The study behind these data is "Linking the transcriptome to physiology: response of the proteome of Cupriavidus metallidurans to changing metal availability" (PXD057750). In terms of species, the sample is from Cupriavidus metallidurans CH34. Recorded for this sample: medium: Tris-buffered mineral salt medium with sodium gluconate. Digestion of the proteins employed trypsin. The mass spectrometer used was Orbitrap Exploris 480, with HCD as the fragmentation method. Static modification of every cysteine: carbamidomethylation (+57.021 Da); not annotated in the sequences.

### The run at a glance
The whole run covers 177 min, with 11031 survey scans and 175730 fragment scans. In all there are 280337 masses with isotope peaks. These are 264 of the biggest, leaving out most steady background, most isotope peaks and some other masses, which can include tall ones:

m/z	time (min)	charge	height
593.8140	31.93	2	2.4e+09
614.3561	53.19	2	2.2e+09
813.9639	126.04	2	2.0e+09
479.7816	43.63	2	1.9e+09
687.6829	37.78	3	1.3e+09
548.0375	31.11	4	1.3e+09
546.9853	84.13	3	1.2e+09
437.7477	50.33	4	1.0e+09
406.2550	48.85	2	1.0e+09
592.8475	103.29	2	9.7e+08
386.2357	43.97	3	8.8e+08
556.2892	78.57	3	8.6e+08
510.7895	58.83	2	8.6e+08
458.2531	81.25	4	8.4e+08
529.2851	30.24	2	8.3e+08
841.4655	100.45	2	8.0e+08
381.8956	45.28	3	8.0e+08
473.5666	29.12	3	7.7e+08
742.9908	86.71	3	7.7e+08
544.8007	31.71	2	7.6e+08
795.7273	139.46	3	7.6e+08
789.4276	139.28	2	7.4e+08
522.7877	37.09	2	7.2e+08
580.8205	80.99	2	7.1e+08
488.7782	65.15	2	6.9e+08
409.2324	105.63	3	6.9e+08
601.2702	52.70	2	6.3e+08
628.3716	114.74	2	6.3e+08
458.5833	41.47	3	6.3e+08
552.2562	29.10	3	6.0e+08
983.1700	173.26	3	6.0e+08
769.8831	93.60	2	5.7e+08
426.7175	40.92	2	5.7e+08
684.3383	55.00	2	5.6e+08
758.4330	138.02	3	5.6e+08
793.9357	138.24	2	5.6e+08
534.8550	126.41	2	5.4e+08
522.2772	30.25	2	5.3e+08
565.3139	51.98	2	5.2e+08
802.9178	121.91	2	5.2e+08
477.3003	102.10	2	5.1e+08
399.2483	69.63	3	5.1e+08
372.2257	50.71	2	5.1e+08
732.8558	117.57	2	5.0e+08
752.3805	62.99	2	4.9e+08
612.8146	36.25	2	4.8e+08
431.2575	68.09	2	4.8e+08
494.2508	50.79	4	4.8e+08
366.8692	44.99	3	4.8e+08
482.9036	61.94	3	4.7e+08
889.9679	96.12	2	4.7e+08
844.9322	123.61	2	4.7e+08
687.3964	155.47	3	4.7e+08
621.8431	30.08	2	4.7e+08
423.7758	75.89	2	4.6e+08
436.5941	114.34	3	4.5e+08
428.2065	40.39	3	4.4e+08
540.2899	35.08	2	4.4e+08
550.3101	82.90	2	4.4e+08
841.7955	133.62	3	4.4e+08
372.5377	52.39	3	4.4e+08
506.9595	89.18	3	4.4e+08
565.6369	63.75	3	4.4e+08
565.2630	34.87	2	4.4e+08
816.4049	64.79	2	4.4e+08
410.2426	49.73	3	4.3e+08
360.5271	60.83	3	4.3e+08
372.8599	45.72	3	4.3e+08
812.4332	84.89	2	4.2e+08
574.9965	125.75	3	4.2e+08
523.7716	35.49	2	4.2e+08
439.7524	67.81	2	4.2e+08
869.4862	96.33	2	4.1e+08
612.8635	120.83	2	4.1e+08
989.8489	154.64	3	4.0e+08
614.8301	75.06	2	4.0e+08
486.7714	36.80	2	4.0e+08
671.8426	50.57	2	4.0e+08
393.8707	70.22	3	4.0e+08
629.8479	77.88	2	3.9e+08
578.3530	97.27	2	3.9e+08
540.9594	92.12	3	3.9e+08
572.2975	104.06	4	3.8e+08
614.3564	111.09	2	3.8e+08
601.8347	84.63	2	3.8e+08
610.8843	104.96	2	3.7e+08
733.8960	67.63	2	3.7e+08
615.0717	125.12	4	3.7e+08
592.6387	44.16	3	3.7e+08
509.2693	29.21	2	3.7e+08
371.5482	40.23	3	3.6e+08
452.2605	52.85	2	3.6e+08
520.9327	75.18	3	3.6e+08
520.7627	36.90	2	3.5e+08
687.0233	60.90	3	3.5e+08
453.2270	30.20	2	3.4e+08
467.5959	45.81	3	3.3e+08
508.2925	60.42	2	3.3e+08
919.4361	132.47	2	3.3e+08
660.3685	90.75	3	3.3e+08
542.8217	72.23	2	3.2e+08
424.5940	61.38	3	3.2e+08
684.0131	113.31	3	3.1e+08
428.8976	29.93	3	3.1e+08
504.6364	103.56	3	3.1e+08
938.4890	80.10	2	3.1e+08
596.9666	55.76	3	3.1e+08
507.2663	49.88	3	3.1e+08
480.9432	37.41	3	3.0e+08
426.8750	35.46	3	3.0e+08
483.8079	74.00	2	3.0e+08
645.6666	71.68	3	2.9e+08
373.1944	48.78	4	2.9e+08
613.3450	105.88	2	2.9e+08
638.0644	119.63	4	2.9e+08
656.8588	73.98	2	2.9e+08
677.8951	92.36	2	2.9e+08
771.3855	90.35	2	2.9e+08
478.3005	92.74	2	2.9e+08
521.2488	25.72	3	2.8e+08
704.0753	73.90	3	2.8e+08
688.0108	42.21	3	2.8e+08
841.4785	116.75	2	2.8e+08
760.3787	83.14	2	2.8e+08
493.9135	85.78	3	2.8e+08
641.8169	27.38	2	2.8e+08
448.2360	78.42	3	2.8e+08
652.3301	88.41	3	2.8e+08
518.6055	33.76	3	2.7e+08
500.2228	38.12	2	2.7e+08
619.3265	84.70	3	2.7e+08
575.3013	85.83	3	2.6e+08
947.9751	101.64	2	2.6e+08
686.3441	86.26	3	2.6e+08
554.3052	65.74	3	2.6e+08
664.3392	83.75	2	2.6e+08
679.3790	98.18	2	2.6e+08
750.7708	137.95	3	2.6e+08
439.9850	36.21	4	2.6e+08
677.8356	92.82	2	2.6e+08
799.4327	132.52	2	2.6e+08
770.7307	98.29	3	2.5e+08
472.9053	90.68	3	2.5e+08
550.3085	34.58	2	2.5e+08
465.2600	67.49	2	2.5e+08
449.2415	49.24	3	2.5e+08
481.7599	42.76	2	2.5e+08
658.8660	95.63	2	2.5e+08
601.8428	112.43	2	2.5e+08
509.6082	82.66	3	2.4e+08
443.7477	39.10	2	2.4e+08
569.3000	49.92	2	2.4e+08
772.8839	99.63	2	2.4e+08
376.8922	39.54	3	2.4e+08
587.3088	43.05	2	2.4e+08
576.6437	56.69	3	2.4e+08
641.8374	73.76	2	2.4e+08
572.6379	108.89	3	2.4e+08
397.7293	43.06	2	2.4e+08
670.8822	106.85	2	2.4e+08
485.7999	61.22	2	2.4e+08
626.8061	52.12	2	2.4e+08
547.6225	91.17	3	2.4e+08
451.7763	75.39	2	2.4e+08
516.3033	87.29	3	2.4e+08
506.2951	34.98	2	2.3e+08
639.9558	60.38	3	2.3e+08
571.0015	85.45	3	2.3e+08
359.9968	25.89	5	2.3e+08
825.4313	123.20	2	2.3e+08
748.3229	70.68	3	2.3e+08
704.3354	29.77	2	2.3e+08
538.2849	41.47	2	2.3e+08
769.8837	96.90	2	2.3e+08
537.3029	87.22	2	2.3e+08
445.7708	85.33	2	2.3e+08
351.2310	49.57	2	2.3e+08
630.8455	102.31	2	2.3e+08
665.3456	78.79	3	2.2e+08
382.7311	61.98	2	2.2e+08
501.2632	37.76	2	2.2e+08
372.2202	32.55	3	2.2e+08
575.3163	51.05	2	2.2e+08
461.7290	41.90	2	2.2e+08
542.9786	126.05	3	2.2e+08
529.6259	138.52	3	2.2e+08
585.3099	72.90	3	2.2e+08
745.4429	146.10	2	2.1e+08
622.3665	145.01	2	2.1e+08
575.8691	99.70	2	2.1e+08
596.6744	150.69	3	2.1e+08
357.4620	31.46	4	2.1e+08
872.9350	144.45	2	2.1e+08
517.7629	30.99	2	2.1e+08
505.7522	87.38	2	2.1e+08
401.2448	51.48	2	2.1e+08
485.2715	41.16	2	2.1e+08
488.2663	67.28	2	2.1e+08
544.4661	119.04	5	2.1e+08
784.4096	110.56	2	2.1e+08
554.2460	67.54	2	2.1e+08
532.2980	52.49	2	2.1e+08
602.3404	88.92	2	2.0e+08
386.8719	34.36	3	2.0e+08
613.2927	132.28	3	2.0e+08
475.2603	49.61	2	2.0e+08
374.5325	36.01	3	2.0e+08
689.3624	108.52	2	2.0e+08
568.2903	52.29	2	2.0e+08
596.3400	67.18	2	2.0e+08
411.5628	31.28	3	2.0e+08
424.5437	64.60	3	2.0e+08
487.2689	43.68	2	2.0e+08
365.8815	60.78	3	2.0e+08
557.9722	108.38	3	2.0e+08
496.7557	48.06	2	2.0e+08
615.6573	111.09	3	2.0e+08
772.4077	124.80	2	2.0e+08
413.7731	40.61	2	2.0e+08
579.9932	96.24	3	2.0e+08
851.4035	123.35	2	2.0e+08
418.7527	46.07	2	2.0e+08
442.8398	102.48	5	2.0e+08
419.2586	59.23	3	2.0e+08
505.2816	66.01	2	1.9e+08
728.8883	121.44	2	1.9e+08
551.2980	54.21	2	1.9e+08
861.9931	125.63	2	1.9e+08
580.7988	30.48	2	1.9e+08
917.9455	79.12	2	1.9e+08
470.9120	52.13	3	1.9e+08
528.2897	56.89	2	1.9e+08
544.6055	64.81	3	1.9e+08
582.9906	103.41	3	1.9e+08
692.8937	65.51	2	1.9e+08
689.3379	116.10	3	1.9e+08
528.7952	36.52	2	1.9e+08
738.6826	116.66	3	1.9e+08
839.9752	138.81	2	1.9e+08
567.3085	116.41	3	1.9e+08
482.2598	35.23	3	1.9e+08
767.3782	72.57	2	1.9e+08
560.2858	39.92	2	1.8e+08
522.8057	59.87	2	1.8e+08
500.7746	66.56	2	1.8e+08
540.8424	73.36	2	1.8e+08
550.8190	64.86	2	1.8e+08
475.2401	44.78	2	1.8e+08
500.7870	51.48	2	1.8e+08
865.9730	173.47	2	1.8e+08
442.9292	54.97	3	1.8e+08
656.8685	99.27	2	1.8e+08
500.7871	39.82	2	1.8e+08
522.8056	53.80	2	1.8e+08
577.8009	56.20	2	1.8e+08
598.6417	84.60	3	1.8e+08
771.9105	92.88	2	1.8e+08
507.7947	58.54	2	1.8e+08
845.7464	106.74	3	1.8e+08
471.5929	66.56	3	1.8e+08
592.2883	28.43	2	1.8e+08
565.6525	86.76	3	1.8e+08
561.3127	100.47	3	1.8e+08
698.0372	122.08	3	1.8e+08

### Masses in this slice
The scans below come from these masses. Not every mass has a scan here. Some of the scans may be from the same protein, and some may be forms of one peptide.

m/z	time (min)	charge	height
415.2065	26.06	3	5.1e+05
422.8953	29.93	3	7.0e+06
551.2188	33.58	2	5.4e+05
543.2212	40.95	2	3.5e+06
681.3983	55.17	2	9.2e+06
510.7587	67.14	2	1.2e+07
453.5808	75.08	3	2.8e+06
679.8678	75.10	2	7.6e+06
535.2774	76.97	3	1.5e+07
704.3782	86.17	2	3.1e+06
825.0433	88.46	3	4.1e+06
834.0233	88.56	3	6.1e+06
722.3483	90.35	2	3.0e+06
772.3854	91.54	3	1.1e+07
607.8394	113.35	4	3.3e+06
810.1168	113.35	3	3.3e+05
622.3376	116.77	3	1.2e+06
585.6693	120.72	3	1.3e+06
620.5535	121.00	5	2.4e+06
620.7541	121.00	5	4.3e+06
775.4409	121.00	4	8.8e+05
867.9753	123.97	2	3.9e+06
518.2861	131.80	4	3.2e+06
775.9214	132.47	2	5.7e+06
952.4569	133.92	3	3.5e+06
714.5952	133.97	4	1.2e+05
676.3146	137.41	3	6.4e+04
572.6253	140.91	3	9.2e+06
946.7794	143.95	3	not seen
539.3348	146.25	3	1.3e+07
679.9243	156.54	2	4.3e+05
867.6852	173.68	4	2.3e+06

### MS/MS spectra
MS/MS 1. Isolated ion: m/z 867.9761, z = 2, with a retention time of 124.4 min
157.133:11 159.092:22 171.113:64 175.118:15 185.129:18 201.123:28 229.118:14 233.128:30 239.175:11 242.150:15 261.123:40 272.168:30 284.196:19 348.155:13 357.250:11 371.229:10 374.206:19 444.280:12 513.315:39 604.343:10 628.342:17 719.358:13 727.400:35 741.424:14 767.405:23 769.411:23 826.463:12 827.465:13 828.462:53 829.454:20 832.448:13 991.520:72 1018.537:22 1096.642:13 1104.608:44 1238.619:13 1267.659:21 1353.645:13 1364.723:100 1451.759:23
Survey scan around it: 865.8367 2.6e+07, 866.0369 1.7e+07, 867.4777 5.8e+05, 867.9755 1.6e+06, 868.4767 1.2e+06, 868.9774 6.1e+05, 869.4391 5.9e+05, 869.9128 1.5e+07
Peak identities:
ion	m/z
y1	175.118
y2	272.168
y4	513.315
y5	628.342
y6	741.424
y7	828.462
y8	991.520
y9	1104.608
y10	1267.659
y11	1364.723
y12	1451.759
b2	171.113
b3	284.196
b4	371.229
AL-CO internal	157.133
AL internal	185.129
LS internal	201.123
ID internal	229.118
PY-CO internal	233.128
QL internal	242.150
PY internal	261.123
SPY internal	348.155
PYL internal	374.206
Match: VALSPYLYSIDQLPR, near certain, 99%

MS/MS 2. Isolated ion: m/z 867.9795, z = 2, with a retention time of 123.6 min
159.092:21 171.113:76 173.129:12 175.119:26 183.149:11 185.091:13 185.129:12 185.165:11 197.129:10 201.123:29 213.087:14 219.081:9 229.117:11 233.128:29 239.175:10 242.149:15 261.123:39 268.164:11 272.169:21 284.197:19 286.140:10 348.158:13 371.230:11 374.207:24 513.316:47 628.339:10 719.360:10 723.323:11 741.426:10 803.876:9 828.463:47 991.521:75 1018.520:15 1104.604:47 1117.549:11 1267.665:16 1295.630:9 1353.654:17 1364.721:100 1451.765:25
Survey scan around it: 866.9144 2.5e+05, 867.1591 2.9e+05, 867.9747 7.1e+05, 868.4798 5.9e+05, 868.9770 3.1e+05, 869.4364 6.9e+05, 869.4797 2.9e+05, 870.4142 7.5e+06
Same precursor as scan 1. The peaks in common include scan 1's y5, y6, y7, y8, y9, y10, y11 and y12.
Peak identities:
ion	m/z
y1	175.119
y2	272.169
y4	513.316
y5	628.339
y6	741.426
y7	828.463
y8	991.521
y9	1104.604
y10	1267.665
y11	1364.721
y12	1451.765
b2	171.113
b3	284.197
b4	371.230
LS-CO internal	173.129
SP internal	185.091
AL internal	185.129
LS internal	201.123
ID internal	229.117
PY-CO internal	233.128
QL internal	242.149
PY internal	261.123
SPY internal	348.158
PYL internal	374.207
Match: VALSPYLYSIDQLPR, very likely, 90%

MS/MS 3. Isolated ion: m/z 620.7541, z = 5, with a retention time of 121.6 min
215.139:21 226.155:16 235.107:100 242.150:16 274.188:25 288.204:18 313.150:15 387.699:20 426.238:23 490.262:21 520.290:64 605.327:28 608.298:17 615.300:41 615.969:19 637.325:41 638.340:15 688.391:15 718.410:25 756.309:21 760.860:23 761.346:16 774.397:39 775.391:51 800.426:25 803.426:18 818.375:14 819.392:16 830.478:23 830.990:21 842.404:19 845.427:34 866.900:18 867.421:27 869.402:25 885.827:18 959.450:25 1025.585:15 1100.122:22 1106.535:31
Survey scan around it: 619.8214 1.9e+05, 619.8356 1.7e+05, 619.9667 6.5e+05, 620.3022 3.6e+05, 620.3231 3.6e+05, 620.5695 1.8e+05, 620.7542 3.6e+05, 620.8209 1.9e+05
Peak identities:
ion	m/z
y10	1025.585
y16++	830.478
b2	235.107
Match: YAIPSGALKPELAQTLAVHLQAHVLATGTK with an M+1 precursor, long shot, 30%

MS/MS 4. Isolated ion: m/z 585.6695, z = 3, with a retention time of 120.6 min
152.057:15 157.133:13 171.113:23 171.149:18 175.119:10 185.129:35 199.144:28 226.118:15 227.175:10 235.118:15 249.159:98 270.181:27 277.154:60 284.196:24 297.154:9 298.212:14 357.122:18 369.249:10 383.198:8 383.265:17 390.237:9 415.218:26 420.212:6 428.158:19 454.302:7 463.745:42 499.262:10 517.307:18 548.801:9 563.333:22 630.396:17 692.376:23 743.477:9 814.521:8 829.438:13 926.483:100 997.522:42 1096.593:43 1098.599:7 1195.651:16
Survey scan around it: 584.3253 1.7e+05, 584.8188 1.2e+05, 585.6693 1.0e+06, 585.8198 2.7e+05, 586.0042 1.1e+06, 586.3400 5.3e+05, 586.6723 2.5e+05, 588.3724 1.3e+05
Peak identities:
ion	m/z
y1	175.119
y5	563.333
y6	692.376
y7	829.438
y7++	415.218
y8	926.483
y8++	463.745
y9	997.522
y9++	499.262
y10	1096.593
y10++	548.801
y11	1195.651
b2	277.154
b3	390.237
a2	249.159
LA-CO internal	157.133
AV internal	171.113
VV-CO internal	171.149
LA internal	185.129
VV internal	199.144
LL internal	227.175
PH internal	235.118
AVV internal	270.181
LAV internal	284.196
LLA internal	298.212
AVVV internal	369.249
LAVV internal	383.265
Match: YLLAVVVAPHEGALFR, near certain, 99%

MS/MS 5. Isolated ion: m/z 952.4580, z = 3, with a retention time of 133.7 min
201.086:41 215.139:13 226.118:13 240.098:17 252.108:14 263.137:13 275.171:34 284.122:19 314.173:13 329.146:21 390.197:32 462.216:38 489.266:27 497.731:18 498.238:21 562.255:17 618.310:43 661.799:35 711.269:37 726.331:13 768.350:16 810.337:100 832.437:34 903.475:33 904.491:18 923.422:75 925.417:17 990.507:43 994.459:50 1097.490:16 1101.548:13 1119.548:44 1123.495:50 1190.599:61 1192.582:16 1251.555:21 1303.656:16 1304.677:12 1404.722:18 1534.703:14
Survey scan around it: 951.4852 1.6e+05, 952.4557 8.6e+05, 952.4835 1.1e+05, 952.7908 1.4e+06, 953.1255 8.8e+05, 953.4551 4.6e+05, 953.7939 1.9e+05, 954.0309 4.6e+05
Peak identities:
ion	m/z
y3	275.171
y4	390.197
y5	489.266
y6	618.310
y8	832.437
y9	903.475
y10	990.507
y11	1119.548
y12	1190.599
y13	1303.656
y14	1404.722
b2	252.108
b7	711.269
b8	810.337
b9	923.422
b9++	462.216
b10	994.459
b10++	497.731
b11	1123.495
b11++	562.255
b12	1251.555
b13++	661.799
b14++	726.331
y11-H2O	1101.548
AE internal	201.086
TL internal	215.139
LAE internal	314.173
AEQ internal	329.146
Match: HNADASDVLAEQAETLAESATIEVDGAK, near certain, 99%

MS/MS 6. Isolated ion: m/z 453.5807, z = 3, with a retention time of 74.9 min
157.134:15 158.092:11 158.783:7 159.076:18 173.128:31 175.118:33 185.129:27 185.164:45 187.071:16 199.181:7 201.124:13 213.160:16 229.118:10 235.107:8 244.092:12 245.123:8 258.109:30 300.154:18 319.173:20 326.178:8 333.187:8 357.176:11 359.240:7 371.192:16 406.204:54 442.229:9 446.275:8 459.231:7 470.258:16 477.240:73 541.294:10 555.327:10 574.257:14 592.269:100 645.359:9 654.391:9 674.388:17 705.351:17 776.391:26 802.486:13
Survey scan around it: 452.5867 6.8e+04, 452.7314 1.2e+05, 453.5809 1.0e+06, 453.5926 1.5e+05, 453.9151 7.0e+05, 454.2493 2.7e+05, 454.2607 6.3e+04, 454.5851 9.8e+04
Peak identities:
ion	m/z
y1	175.118
y3	319.173
y4	406.204
y5	477.240
y6	592.269
y7	705.351
y8	776.391
b2	213.160
b5	470.258
b7	654.391
y1-NH3	158.092
y2-NH3	245.123
y5-H2O	459.231
y6-H2O	574.257
a2	185.164
AL-CO internal	157.134
AS internal	159.076
AL internal	185.129
AD internal	187.071
LD-CO internal	201.124
LD internal	229.118
ADA internal	258.109
DAL internal	300.154
VADA internal	357.176
ADAL internal	371.192
Match: LVADALALDASGSR, near certain, 99%

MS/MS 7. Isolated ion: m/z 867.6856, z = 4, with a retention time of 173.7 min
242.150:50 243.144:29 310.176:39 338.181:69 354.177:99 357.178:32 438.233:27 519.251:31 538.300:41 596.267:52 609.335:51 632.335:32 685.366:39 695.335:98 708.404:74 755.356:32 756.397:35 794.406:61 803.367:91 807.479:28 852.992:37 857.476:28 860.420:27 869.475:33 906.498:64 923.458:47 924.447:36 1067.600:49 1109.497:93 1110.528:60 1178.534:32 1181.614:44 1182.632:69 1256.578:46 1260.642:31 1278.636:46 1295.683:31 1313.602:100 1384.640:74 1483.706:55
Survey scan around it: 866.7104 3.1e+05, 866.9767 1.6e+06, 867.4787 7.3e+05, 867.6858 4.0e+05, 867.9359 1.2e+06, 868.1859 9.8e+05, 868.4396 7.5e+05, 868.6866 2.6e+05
Peak identities:
ion	m/z
y2	338.181
y4	596.267
y5	695.335
y6	794.406
y7	923.458
y9	1109.497
y10	1256.578
y11	1313.602
y12	1384.640
y13	1483.706
b3	242.150
b5	519.251
b6	632.335
b11	1178.534
PAGQ internal	354.177
PAGQLA internal	538.300
Match: AAVNYLCGTLDVPAGQLAAVVAGFGEEVVEEYR, very likely, 90%

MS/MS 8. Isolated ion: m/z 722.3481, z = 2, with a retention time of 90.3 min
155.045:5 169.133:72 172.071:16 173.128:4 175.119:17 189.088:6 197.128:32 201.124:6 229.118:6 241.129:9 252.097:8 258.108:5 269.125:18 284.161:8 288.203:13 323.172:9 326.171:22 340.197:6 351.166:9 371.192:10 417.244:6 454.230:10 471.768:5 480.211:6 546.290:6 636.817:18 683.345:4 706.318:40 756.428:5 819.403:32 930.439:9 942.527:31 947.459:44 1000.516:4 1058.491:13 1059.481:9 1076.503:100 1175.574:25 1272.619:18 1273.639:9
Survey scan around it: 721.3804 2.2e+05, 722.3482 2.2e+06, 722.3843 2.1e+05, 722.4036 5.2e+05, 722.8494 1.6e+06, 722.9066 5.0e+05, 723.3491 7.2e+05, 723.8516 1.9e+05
Peak identities:
ion	m/z
y1	175.119
y2	288.203
y3	417.244
y4	546.290
y5	706.318
y6	819.403
y7	947.459
y8	1076.503
y9	1175.574
y10	1272.619
y10++	636.817
b2	172.071
b3	269.125
y7-NH3	930.439
y8-H2O	1058.491
y8-NH3	1059.481
b2-NH3	155.045
b3-NH3	252.097
b4-NH3	351.166
b5-NH3	480.211
a3	241.129
PV-CO internal	169.133
PV internal	197.128
VE-CO internal	201.124
VE internal	229.118
EQ internal	258.108
PVE internal	326.171
EQI internal	371.192
PVEQ internal	454.230
Match: GNPVEQICEELR, near certain, 99%

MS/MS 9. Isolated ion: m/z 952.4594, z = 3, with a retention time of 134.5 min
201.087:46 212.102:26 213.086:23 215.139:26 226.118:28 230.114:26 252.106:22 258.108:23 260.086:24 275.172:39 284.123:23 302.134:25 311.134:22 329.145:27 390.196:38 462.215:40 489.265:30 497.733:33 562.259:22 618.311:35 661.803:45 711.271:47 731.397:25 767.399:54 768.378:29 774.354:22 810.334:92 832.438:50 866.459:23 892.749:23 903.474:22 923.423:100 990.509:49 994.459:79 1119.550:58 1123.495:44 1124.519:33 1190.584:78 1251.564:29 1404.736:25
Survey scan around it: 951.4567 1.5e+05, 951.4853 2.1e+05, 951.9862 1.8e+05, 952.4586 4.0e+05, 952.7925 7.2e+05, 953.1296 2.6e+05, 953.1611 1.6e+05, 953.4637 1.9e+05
Same precursor as scan 5. Recurring here: that scan's y5, y6, y8, y9, y10, y11, y12 and y14.
Peak identities:
ion	m/z
y3	275.172
y4	390.196
y5	489.265
y6	618.311
y7	731.397
y8	832.438
y9	903.474
y10	990.509
y11	1119.550
y12	1190.584
y14	1404.736
y15++	767.399
b2	252.106
b7	711.271
b8	810.334
b9	923.423
b9++	462.215
b10	994.459
b10++	497.733
b11	1123.495
b11++	562.259
b12	1251.564
b13++	661.803
AE internal	201.087
TL internal	215.139
EQ-CO internal	230.114
EQ internal	258.108
SDV-H2O internal	284.123
SDV internal	302.134
AEQ-H2O internal	311.134
AEQ internal	329.145
Match: HNADASDVLAEQAETLAESATIEVDGAK, near certain, 99%

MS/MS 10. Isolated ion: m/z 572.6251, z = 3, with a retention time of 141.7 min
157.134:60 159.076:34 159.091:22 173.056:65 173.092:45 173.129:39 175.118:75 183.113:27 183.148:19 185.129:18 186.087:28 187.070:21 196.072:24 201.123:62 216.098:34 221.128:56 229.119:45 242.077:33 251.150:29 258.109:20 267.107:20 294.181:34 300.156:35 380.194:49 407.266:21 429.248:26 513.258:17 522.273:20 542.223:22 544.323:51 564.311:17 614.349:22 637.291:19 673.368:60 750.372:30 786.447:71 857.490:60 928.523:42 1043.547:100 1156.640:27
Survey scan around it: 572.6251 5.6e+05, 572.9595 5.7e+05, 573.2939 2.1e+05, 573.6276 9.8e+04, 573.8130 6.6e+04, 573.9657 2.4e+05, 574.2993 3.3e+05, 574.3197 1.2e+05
Peak identities:
ion	m/z
y2	294.181
y3	407.266
y4	544.323
y5	673.368
y6	786.447
y7	857.490
y7++	429.248
y8	928.523
y9	1043.547
y9++	522.273
y10	1156.640
y11++	614.349
b2	173.056
b3-H2O	242.077
b6-H2O	542.223
AL-CO internal	157.134
DA-CO internal	159.076
TA internal	173.092
AL internal	185.129
DA internal	187.070
LD-CO internal	201.123
SQ internal	216.098
LD internal	229.119
HL internal	251.150
DAA internal	258.109
EH internal	267.107
ALD internal	300.156
LEH internal	380.194
Match: N(deam)GSQTALDAALEHLFK, very likely, 90%

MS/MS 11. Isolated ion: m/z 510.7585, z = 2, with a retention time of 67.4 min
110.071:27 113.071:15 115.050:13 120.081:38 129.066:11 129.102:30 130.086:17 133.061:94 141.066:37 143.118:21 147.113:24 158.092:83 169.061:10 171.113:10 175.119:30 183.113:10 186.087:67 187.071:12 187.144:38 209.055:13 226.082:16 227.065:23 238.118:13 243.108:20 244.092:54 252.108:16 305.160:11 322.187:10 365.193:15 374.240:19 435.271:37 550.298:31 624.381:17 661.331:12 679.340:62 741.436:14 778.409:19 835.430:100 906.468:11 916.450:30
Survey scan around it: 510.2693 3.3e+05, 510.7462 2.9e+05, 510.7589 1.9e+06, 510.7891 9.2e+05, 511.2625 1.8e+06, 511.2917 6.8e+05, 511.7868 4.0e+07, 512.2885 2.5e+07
Peak identities:
ion	m/z
y1	175.119
y2	322.187
y3	435.271
y4	550.298
y5	679.340
y6	778.409
y7	835.430
y8	906.468
b2	186.087
b3	243.108
y2-NH3	305.160
y5-H2O	661.331
b2-NH3	169.061
b3-NH3	226.082
a2	158.092
AG internal	129.066
immonium F	120.081
Match: NAGVEDIFR, near certain, 99%

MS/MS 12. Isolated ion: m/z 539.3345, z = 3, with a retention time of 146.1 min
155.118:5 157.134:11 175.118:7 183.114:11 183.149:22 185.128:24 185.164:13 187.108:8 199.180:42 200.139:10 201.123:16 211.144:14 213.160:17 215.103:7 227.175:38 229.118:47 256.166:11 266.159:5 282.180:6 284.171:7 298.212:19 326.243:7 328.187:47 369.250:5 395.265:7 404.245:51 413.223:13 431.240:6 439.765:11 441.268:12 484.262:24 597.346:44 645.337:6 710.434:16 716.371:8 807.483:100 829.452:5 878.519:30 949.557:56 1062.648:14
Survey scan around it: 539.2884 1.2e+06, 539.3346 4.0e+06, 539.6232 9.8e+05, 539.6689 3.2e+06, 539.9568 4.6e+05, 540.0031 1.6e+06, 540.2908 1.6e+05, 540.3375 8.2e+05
Peak identities:
ion	m/z
y1	175.118
y3	413.223
y4	484.262
y5	597.346
y6	710.434
y7	807.483
y7++	404.245
y8	878.519
y8++	439.765
y9	949.557
y10	1062.648
b2	229.118
b3	328.187
b4	441.268
a2	201.123
IA-CO internal	157.134
PI-CO internal	183.149
IA internal	185.128
VL-CO internal	185.164
DV-CO internal	187.108
LL-CO internal	199.180
PI internal	211.144
VL internal	213.160
DV internal	215.103
LL internal	227.175
IAA internal	256.166
API internal	282.180
LIA internal	298.212
VLL internal	326.243
LIAA internal	369.250
APIL internal	395.265
Match: LDVLLIAAPILAHTR, near certain, 99%
Looks chimeric with: NLM(ox)VAEILADVFHK, 3+, precursor 539.29. Ions: y2 284.171, y3 431.240, y5 645.337, y6 716.371, y7 829.452

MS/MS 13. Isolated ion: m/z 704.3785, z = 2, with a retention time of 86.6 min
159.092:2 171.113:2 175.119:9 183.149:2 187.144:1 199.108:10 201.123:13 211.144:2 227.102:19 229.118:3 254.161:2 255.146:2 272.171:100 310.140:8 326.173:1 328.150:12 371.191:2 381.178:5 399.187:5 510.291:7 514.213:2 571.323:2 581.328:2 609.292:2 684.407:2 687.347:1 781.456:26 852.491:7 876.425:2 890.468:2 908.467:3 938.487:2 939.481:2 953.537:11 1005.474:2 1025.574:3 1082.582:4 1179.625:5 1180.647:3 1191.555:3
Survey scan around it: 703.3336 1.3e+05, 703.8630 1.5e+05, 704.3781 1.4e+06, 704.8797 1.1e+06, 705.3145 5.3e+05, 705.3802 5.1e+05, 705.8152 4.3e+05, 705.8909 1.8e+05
Peak identities:
ion	m/z
y1	175.119
y2	272.171
y5	571.323
y6	684.407
y7	781.456
y8	852.491
y9	953.537
y10	1082.582
y11	1179.625
b2	229.118
b3	326.173
y2-H2O	254.161
y2-NH3	255.146
b6-H2O	609.292
a2	201.123
LP-CO internal	183.149
PE-CO internal	199.108
LP internal	211.144
PE internal	227.102
PET-H2O internal	310.140
PET internal	328.150
PETA internal	399.187
PILAD internal	510.291
Match: DLPETAPILADPR, near certain, 99%

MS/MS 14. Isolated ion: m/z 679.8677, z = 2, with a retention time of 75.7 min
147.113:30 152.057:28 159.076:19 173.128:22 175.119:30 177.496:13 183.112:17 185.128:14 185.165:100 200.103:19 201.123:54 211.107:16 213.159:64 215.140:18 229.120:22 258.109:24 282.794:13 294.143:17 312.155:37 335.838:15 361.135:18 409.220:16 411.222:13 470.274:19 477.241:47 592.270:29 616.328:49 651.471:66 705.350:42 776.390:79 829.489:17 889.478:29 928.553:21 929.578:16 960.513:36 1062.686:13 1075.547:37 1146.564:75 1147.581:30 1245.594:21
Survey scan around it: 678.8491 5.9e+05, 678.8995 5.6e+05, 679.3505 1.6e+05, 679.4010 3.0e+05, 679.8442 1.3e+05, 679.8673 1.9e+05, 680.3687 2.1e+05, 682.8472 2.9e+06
Same neutral mass as scan 6, in a different charge state. Shared peaks include scan 6's b2, y1, y5, y6, y7 and y8.
Peak identities:
ion	m/z
y1	175.119
y5	477.241
y6	592.270
y7	705.350
y8	776.390
y9	889.478
y10	960.513
y11	1075.547
y12	1146.564
b2	213.159
a2	185.165
AS internal	159.076
AL internal	185.128
LD-CO internal	201.123
LD internal	229.120
ADA internal	258.109
Match: LVADALALDASGSR, near certain, 99%

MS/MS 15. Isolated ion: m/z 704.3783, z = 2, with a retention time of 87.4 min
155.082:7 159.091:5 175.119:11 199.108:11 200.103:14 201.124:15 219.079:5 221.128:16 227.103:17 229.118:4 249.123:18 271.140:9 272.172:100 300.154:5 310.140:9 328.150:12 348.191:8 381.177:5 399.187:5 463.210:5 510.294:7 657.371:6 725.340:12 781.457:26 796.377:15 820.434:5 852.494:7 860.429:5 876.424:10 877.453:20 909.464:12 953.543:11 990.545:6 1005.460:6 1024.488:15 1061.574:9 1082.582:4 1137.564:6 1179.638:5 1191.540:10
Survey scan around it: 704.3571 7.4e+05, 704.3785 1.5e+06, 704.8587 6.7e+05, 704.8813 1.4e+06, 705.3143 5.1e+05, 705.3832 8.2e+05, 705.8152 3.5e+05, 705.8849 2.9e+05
The same precursor as scan 13. The peaks in common include scan 13's b2, y1, y2, y7, y8, y9, y10 and y11.
Peak identities:
ion	m/z
y1	175.119
y2	272.172
y7	781.457
y8	852.494
y9	953.543
y10	1082.582
y11	1179.638
b2	229.118
a2	201.124
LAD internal	300.154
PET-H2O internal	310.140
PET internal	328.150
PETA internal	399.187
PILAD internal	510.294
Match: DLPETAPILADPR, near certain, 99%

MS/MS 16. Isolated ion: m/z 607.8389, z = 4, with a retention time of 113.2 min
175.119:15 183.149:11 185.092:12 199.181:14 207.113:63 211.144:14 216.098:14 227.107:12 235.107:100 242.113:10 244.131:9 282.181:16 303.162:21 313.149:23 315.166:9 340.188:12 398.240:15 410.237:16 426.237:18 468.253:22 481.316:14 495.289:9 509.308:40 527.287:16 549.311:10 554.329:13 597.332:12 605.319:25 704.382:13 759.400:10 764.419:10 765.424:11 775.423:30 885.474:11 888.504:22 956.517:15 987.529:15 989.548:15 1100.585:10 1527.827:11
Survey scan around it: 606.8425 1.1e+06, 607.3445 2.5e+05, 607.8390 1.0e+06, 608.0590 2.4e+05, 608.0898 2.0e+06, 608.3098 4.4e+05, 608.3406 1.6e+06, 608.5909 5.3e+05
Peak identities:
ion	m/z
y4	468.253
y5	605.319
y5++	303.162
y6	704.382
y7	775.423
y8	888.504
y9	989.548
y14	1527.827
y14++	764.419
y21++++	549.311
b2	235.107
y10-NH3	1100.585
a2	207.113
IP-CO internal	183.149
PS internal	185.092
IP internal	211.144
SGA internal	216.098
PSG internal	242.113
AIP internal	282.181
PSGA internal	313.149
PEL internal	340.188
PSGAL internal	426.237
PSGALK internal	554.329
Match: YAIPSGALKPELAQTLAVHLQAH, very likely, 90%

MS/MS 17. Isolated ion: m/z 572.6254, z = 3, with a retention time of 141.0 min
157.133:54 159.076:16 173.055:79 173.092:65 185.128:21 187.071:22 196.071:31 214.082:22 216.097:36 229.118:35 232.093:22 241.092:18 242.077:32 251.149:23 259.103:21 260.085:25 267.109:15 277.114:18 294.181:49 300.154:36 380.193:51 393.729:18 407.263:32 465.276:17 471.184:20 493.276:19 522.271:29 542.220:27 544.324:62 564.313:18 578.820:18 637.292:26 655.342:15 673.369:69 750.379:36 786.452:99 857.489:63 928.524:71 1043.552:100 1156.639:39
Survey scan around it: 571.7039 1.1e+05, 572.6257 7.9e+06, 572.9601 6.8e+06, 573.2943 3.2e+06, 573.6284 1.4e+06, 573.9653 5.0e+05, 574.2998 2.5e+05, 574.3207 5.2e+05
The same precursor as scan 10. Recurring here: that scan's y3, y4, y5, y6, y7, y8, y9 and y10.
Peak identities:
ion	m/z
y2	294.181
y3	407.263
y4	544.324
y5	673.369
y6	786.452
y6++	393.729
y7	857.489
y8	928.524
y9	1043.552
y10	1156.639
y10++	578.820
b2	173.055
b3	260.085
b3-H2O	242.077
b5-H2O	471.184
b6-H2O	542.220
a3	232.093
AL-CO internal	157.133
DA-CO internal	159.076
TA internal	173.092
AL internal	185.128
DA internal	187.071
SQ internal	216.097
LD internal	229.118
HL internal	251.149
EH internal	267.109
ALD internal	300.154
LEH internal	380.193
LEHL internal	493.276
Match: N(deam)GSQTALDAALEHLFK, likely, 80%; NGSQ(deam)TALDAALEHLFK, long shot, 5%
Localization is not certain.

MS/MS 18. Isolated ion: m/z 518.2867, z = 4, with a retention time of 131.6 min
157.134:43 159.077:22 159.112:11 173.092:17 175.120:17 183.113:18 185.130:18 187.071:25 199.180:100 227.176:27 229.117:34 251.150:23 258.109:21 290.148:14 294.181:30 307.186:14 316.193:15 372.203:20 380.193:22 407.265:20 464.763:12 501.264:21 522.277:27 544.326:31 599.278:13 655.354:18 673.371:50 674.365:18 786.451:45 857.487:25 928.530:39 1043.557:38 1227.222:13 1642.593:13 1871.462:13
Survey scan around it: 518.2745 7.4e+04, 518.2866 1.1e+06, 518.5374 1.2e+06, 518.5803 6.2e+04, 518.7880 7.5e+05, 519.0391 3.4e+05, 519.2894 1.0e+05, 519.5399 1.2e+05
Against scan 10, this peptide measures about 354.26 Da heavier. Shared peaks include scan 10's y3, y4, y5, y6, y7, y8, y9 and y9++.
Peak identities:
ion	m/z
y2	294.181
y3	407.265
y4	544.326
y5	673.371
y6	786.451
y7	857.487
y8	928.530
y8++	464.763
y9	1043.557
y9++	522.277
b2	227.176
y5-H2O	655.354
a2	199.180
AL-CO internal	157.134
DA-CO internal	159.077
TA internal	173.092
AL internal	185.130
DA internal	187.071
LD internal	229.117
HL internal	251.150
DAA internal	258.109
LEH internal	380.193
Match: LLKN(deam)GSQTALDAALEHLFK, likely, 80%; LLKNGSQ(deam)TALDAALEHLFK, long shot, 10%

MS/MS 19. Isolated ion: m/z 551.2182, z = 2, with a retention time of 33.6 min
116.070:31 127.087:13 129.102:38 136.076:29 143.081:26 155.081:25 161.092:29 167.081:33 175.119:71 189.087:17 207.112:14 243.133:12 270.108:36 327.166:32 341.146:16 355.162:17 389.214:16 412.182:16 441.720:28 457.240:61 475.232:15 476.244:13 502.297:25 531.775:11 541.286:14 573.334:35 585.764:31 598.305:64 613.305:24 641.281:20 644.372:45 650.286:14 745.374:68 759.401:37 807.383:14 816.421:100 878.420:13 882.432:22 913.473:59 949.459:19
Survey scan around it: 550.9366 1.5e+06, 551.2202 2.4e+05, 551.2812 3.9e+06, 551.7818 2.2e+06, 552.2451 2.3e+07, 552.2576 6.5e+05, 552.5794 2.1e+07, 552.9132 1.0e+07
Peak identities:
ion	m/z
y1	175.119
immonium Y	136.076
Match: M(ox)EDGYWER, toss-up, 60%

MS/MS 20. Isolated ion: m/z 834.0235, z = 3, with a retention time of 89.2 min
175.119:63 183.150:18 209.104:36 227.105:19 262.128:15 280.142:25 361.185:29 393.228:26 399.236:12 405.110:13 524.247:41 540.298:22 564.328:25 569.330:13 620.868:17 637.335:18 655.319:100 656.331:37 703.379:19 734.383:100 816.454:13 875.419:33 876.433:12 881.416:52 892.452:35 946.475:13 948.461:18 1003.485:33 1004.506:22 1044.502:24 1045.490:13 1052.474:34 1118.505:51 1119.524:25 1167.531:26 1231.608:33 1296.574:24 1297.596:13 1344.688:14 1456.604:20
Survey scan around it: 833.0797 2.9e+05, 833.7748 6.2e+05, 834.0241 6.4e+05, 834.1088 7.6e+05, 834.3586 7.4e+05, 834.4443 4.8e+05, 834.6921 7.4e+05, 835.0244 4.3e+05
Peak identities:
ion	m/z
y1	175.119
y3	361.185
y4	524.247
y5	637.335
y6	734.383
y8	892.452
y9	1052.474
y10	1167.531
y11	1296.574
y12	1456.604
b2	209.104
b3	280.142
b4	393.228
b5	540.298
b6	655.319
b8	881.416
y8-NH3	875.419
b3-H2O	262.128
PE internal	227.105
CED internal	405.110
Match: HAALFDPEYCEDCGTPLYADR, near certain, 99%

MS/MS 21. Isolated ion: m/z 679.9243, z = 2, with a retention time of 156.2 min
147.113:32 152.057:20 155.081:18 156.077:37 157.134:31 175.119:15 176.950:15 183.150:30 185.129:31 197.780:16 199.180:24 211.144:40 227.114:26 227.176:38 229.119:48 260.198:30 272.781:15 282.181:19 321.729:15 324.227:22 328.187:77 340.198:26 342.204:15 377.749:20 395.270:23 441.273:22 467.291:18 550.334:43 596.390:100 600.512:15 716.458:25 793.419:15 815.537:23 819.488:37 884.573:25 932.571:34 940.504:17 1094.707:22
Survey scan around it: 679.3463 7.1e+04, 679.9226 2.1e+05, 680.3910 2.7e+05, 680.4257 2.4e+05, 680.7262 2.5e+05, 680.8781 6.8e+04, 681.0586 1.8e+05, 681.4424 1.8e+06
Relative to scan 12, this peptide measures about 257.15 Da lighter. Recurring here: that scan's b2, b3 and b4. Shifted by that mass: that scan's y3 to 156.077 (y1 here), y4 to 227.114 (y2 here), y5 to 340.198 (y3 here), y7 to 550.334 (y5 here).
Peak identities:
ion	m/z
y1	156.077
y2	227.114
y3	340.198
y5	550.334
b2	229.119
b3	328.187
b4	441.273
API internal	282.181
PIL internal	324.227
Match: LDVLLIAAPILAH, near certain, 99%

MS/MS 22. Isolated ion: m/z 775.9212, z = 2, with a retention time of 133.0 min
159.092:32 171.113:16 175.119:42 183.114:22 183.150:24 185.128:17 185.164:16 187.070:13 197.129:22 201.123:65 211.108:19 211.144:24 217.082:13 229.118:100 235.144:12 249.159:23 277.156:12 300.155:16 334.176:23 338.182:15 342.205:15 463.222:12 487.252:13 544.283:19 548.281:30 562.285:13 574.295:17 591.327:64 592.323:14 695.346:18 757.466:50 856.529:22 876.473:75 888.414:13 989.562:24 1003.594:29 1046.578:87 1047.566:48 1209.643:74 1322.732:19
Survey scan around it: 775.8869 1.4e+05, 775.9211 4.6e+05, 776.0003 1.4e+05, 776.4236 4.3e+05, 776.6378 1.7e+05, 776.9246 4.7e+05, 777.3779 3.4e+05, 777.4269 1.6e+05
Peak identities:
ion	m/z
y1	175.119
y5	591.327
y7	876.473
y8	989.562
y9	1046.578
y10	1209.643
y11	1322.732
b2	229.118
b3	342.205
b5	562.285
y5-NH3	574.295
b2-H2O	211.108
b4-H2O	487.252
b5-H2O	544.283
a2	201.123
GI internal	171.113
PV internal	197.129
IY-CO internal	249.159
IY internal	277.156
IYG internal	334.176
immonium W	159.092
Match: EVIYGIVWPVYGR, near certain, 99%

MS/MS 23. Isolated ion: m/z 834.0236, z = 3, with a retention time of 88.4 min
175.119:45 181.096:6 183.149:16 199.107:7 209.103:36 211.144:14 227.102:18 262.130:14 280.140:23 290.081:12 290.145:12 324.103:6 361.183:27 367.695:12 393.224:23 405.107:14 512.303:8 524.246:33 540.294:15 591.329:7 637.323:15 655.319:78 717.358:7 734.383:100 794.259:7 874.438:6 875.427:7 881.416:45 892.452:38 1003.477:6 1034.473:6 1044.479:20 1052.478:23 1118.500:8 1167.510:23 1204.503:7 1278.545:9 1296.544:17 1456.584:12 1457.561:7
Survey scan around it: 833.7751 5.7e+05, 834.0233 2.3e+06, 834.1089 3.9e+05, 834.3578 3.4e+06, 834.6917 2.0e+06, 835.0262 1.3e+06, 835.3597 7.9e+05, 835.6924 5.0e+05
The same precursor as scan 20. The peaks in common include that scan's y1, y3, y4, y6, y8, y9, y10 and y12.
Peak identities:
ion	m/z
y1	175.119
y2	290.145
y3	361.183
y3++	181.096
y4	524.246
y6	734.383
y6++	367.695
y8	892.452
y9	1052.478
y10	1167.510
y11	1296.544
y12	1456.584
b2	209.103
b3	280.140
b4	393.224
b5	540.294
b6	655.319
b8	881.416
b9	1044.479
b10	1204.503
y6-NH3	717.358
y8-H2O	874.438
y8-NH3	875.427
y9-H2O	1034.473
y11-H2O	1278.545
b3-H2O	262.130
PL-CO internal	183.149
TP internal	199.107
PL internal	211.144
PE internal	227.102
CE internal	290.081
YC internal	324.103
CED internal	405.107
Match: HAALFDPEYCEDCGTPLYADR, near certain, 99%

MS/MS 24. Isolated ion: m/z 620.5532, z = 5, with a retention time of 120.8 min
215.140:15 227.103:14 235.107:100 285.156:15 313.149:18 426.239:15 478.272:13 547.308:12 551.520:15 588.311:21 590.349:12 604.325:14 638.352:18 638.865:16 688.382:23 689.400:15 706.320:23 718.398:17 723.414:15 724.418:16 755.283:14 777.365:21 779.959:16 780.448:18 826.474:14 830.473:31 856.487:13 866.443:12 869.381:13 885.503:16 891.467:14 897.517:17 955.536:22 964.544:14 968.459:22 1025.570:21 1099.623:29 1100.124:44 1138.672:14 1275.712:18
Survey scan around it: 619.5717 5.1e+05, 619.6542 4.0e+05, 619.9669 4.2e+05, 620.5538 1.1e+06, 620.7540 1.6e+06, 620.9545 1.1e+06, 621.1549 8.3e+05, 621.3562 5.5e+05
Relative to scan 16, the neutral mass is about 670.40 Da heavier. Recurring here: that scan's b2. Shifted by that mass, divided by the ion's charge: scan 16's y4 to 1138.672 (y11 here), y5 to 1275.712 (y12 here), y5++ to 638.352 (y12++ here), y14++ to 1099.623 (y21++ here).
Peak identities:
ion	m/z
y6	590.349
y8	826.474
y9	897.517
y10	1025.570
y11	1138.672
y12	1275.712
y12++	638.352
y14++	723.414
y15++	779.959
y16++	830.473
y21++	1099.623
y25+++	856.487
y26+++	885.503
y28+++	955.536
b2	235.107
TL internal	215.140
PE internal	227.103
PSGA internal	313.149
VHLQ internal	478.272
y21++ isotope	1100.124
Match: YAIPSGALKPELAQTLAVHLQAHVLATGTK, very likely, 90%

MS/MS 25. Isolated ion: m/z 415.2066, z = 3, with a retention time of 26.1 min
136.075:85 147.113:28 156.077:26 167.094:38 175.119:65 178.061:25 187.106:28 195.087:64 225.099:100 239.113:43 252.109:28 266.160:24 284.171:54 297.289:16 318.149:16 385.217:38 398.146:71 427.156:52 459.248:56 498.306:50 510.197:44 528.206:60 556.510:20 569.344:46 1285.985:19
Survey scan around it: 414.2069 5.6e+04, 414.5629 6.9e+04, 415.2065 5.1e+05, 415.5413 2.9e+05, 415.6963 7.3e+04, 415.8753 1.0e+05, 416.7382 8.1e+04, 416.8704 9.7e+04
Peak identities:
ion	m/z
y1	147.113
y2	284.171
y3	385.217
y4	498.306
y5	569.344
b2	225.099
b4	427.156
b5	528.206
y2-H2O	266.160
b5-H2O	510.197
TH internal	239.113
Match: SHSDTFALTHK, near certain, 99%

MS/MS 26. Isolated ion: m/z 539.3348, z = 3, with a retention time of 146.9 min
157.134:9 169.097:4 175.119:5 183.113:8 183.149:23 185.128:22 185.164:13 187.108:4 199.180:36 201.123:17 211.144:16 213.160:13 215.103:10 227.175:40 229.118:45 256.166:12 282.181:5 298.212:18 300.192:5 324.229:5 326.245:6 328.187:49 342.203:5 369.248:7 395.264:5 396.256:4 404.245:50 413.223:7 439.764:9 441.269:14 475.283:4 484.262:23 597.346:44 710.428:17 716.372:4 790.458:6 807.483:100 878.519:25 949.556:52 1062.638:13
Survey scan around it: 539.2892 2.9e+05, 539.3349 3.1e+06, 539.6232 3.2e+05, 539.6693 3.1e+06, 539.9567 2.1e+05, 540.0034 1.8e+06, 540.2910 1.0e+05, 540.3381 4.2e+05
Same precursor as scan 12. The peaks in common include scan 12's y5, y6, y7, y7++, y8, y8++, y9 and y10.
Peak identities:
ion	m/z
y1	175.119
y3	413.223
y4	484.262
y5	597.346
y6	710.428
y7	807.483
y7++	404.245
y8	878.519
y8++	439.764
y9	949.556
y9++	475.283
y10	1062.638
b2	229.118
b3	328.187
b4	441.269
y7-NH3	790.458
a2	201.123
a3	300.192
IA-CO internal	157.134
AP internal	169.097
PI-CO internal	183.149
IA internal	185.128
VL-CO internal	185.164
DV-CO internal	187.108
LL-CO internal	199.180
PI internal	211.144
VL internal	213.160
DV internal	215.103
LL internal	227.175
IAA internal	256.166
API internal	282.181
LIA internal	298.212
PIL internal	324.229
VLL internal	326.245
LIAA internal	369.248
APIL internal	395.264
Match: LDVLLIAAPILAHTR, near certain, 99%

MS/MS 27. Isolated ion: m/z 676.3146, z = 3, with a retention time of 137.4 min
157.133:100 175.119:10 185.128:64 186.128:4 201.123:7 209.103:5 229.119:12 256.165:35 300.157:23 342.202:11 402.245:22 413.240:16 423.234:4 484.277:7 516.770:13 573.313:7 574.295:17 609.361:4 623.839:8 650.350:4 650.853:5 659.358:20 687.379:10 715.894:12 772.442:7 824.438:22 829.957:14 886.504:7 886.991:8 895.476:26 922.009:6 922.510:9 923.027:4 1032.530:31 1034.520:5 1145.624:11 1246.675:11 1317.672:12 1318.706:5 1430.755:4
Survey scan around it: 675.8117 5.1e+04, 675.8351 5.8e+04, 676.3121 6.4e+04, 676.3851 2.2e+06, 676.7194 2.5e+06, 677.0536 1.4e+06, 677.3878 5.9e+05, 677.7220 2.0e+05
Peak identities:
ion	m/z
y1	175.119
b2	185.128
b3	256.165
b5	484.277
a2	157.133
ALD internal	300.157
LALD internal	413.240
Match: ALALDASGSRMEDGYWER, toss-up, 45%

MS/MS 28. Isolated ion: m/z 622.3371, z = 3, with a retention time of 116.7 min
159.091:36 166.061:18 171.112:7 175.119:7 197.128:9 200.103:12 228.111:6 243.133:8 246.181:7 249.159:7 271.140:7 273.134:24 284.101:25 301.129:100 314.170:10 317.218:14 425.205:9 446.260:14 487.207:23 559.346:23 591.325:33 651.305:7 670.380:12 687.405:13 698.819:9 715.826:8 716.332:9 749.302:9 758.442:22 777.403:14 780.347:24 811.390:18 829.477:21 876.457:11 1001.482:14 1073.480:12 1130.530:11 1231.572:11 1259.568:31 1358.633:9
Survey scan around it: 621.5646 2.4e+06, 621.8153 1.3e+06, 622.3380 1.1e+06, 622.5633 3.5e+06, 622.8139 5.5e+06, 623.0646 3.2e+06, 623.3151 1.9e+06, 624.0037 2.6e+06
Against scan 22, this peptide measures about 314.16 Da heavier. Shared peaks include that scan's y1 and y5. Moved by the same mass: that scan's b5 to 876.457 (b8 here).
Peak identities:
ion	m/z
y1	175.119
y5	591.325
y6	777.403
b8	876.457
immonium W	159.091
Match: GEKEVIYGIVWPVYGR, very likely, 90%

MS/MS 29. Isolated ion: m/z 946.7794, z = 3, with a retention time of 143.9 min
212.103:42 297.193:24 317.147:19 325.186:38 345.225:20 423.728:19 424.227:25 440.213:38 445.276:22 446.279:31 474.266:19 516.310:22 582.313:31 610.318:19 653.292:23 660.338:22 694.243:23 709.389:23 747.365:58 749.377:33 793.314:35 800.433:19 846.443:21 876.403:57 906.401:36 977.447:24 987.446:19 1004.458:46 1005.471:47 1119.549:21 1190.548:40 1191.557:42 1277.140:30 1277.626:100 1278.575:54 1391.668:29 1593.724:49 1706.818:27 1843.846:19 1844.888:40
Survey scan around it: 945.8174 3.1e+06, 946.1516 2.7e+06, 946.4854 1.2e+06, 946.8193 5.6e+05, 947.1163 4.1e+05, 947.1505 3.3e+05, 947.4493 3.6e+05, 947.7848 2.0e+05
Peak identities:
ion	m/z
y11	1119.549
b7	694.243
b8	793.314
b9	906.401
b10	977.447
b13++	653.292
y18-NH3	1844.888
Match: HN(-nh3)ADASDVLAEQAETLAESATIEVDGAK, long shot, 35%

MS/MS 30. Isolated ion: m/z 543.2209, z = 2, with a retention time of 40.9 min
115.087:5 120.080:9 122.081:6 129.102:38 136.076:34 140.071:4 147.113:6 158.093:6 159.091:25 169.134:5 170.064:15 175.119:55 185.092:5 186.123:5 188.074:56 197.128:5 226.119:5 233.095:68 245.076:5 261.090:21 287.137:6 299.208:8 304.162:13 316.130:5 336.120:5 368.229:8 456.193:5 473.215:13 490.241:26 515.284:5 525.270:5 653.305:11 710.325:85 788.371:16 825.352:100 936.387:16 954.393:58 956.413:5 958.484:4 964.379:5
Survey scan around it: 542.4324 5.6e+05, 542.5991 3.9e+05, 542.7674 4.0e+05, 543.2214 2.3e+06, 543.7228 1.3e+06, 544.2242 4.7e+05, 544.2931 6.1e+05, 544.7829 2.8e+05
Peak identities:
ion	m/z
y1	175.119
y2	304.162
y3	490.241
y4	653.305
y5	710.325
y6	825.352
y7	954.393
b2	261.090
y1-NH3	158.093
y2-NH3	287.137
y3-NH3	473.215
y7-H2O	936.387
a2	233.095
ED internal	245.076
WE internal	316.130
DGY internal	336.120
immonium Y	136.076
immonium W	159.091
Match: MEDGYWER, near certain, 99%

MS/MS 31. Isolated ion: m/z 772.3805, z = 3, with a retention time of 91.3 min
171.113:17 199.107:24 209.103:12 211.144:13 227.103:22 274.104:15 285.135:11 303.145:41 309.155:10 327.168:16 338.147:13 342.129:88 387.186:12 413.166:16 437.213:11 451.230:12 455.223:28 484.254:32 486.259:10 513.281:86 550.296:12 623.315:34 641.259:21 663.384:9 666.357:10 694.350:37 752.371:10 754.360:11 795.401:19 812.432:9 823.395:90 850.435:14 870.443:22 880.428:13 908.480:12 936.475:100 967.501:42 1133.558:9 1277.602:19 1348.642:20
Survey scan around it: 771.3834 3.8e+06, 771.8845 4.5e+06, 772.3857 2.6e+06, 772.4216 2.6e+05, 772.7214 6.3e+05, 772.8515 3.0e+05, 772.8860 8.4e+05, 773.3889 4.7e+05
Peak identities:
ion	m/z
y2	303.145
y4	513.281
y7	870.443
y8	967.501
y8++	484.254
b3	274.104
b4	387.186
b5	486.259
b6	623.315
b7	694.350
b8	823.395
b9	936.475
b12	1277.602
b13	1348.642
y2-H2O	285.135
y6-NH3	752.371
a7	666.357
a8	795.401
a9	908.480
PT-CO internal	171.113
PT internal	199.107
HA internal	209.103
LP internal	211.144
PE internal	227.103
PTQ-H2O internal	309.155
PTQ internal	327.168
HAE internal	338.147
PED internal	342.129
PEDA internal	413.166
VHAE internal	437.213
HAEL internal	451.230
PTQQ internal	455.223
Match: SGEIVHAELPEDAPTQQPLFH, near certain, 99%

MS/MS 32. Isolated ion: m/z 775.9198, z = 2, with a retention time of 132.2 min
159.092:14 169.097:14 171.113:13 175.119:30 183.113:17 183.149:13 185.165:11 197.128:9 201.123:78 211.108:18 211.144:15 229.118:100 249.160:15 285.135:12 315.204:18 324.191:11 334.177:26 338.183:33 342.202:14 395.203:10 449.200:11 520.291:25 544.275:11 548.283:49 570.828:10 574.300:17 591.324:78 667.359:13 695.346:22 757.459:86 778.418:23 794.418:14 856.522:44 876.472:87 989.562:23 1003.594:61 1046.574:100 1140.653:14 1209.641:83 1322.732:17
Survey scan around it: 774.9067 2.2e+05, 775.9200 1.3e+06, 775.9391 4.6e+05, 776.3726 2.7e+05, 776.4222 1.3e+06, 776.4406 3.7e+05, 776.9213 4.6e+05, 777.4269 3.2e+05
Same precursor as scan 22. The peaks in common include that scan's b3, y1, y5, y7, y8, y9, y10 and y11.
Peak identities:
ion	m/z
y1	175.119
y3	395.203
y5	591.324
y7	876.472
y8	989.562
y9	1046.574
y10	1209.641
y11	1322.732
b2	229.118
b3	342.202
y5-NH3	574.300
b2-H2O	211.108
b3-H2O	324.191
b5-H2O	544.275
a2	201.123
GI internal	171.113
PV internal	197.128
IYG internal	334.177
immonium W	159.092
Match: EVIYGIVWPVYGR, near certain, 99%

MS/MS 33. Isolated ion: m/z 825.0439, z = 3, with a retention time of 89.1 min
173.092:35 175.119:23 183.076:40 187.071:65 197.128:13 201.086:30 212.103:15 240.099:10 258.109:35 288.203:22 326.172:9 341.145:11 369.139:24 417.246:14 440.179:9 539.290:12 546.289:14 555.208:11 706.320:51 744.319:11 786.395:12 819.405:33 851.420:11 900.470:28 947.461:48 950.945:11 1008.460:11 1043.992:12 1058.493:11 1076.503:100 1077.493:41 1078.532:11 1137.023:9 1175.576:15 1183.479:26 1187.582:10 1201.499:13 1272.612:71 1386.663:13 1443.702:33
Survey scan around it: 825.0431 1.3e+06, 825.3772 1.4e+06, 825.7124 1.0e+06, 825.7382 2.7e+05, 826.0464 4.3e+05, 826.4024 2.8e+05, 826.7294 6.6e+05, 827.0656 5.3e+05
Against scan 8, this peptide measures about 1029.43 Da heavier. Shared peaks include scan 8's y3, y4, y5, y6, y7, y8, y9 and y10. Shifted by that mass: scan 8's b2 to 1201.499 (b12 here).
Peak identities:
ion	m/z
y1	175.119
y2	288.203
y3	417.246
y4	546.289
y5	706.320
y6	819.405
y7	947.461
y8	1076.503
y9	1175.576
y10	1272.612
y11	1386.663
y12	1443.702
y13++	786.395
y17++	1008.460
y18++	1043.992
y20++	1137.023
b2	201.086
b3	258.109
b12	1201.499
y8-H2O	1058.493
b2-H2O	183.076
b3-H2O	240.099
b4-H2O	369.139
b5-H2O	440.179
b6-H2O	555.208
b12-H2O	1183.479
a2	173.092
GE internal	187.071
PV internal	197.128
NP internal	212.103
PVE internal	326.172
Match: EAGEADAEEKGNPVEQICEELR, near certain, 99%

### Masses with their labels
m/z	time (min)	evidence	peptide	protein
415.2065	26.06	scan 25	SHSDTFALTHK	DUF2863 family protein (Q1LKF5)
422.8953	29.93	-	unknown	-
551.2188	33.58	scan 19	M(ox)EDGYWER (uncertain)	DUF2863 family protein (Q1LKF5), if the peptide is right
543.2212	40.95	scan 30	MEDGYWER	DUF2863 family protein (Q1LKF5)
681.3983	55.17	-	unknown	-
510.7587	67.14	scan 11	NAGVEDIFR	DUF2863 family protein (Q1LKF5)
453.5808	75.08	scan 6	LVADALALDASGSR	DUF2863 family protein (Q1LKF5)
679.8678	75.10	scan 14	LVADALALDASGSR	DUF2863 family protein (Q1LKF5)
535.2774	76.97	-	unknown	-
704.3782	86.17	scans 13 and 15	DLPETAPILADPR	DUF2863 family protein (Q1LKF5)
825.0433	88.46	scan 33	EAGEADAEEKGNPVEQICEELR	DUF2863 family protein (Q1LKF5)
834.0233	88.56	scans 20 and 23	HAALFDPEYCEDCGTPLYADR	DUF2863 family protein (Q1LKF5)
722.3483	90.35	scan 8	GNPVEQICEELR	DUF2863 family protein (Q1LKF5)
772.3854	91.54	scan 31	SGEIVHAELPEDAPTQQPLFH	DUF2863 family protein (Q1LKF5)
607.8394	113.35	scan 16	YAIPSGALKPELAQTLAVHLQAH	DUF2863 family protein (Q1LKF5)
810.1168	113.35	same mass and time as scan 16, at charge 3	YAIPSGALKPELAQTLAVHLQAH	DUF2863 family protein (Q1LKF5)
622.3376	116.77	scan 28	GEKEVIYGIVWPVYGR	DUF2863 family protein (Q1LKF5)
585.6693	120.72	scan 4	YLLAVVVAPHEGALFR	DUF2863 family protein (Q1LKF5)
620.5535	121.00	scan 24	YAIPSGALKPELAQTLAVHLQAHVLATGTK	DUF2863 family protein (Q1LKF5)
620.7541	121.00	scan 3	YAIPSGALKPELAQTLAVHLQAHVLATGTK with an M+1 precursor (only a guess)	DUF2863 family protein (Q1LKF5), if the peptide is right
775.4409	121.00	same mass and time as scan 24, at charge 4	YAIPSGALKPELAQTLAVHLQAHVLATGTK	DUF2863 family protein (Q1LKF5)
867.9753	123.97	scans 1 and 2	VALSPYLYSIDQLPR	DUF2863 family protein (Q1LKF5)
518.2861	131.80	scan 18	LLKN(deam)GSQTALDAALEHLFK (uncertain)	DUF2863 family protein (Q1LKF5)
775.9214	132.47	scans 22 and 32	EVIYGIVWPVYGR	DUF2863 family protein (Q1LKF5)
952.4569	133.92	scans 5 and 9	HNADASDVLAEQAETLAESATIEVDGAK	DUF2863 family protein (Q1LKF5)
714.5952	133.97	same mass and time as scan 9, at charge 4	HNADASDVLAEQAETLAESATIEVDGAK	DUF2863 family protein (Q1LKF5)
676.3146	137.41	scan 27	ALALDASGSRMEDGYWER (only a guess)	DUF2863 family protein (Q1LKF5), if the peptide is right
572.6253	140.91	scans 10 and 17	N(deam)GSQTALDAALEHLFK	DUF2863 family protein (Q1LKF5)
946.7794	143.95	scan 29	HN(-nh3)ADASDVLAEQAETLAESATIEVDGAK (only a guess)	DUF2863 family protein (Q1LKF5), if the peptide is right
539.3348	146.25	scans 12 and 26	LDVLLIAAPILAHTR	DUF2863 family protein (Q1LKF5)
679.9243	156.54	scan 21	LDVLLIAAPILAH	DUF2863 family protein (Q1LKF5)
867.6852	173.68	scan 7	AAVNYLCGTLDVPAGQLAAVVAGFGEEVVEEYR	DUF2863 family protein (Q1LKF5)

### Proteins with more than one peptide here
- Scans 1, 2, 4, 5, 6, 7, 8, 9, 10, 11, 12, 13, 14, 15, 16, 17, 18, 20, 21, 22, 23, 24, 25, 26, 28, 30, 31, 32 and 33: 21 peptides of DUF2863 family protein (Rmet_2494, Q1LKF5). These scans cover residues 19-40, 49-166, 183-211, 273-305 and 312-400 of its 400 residues. Scans 3, 19, 27 and 29 may belong here too.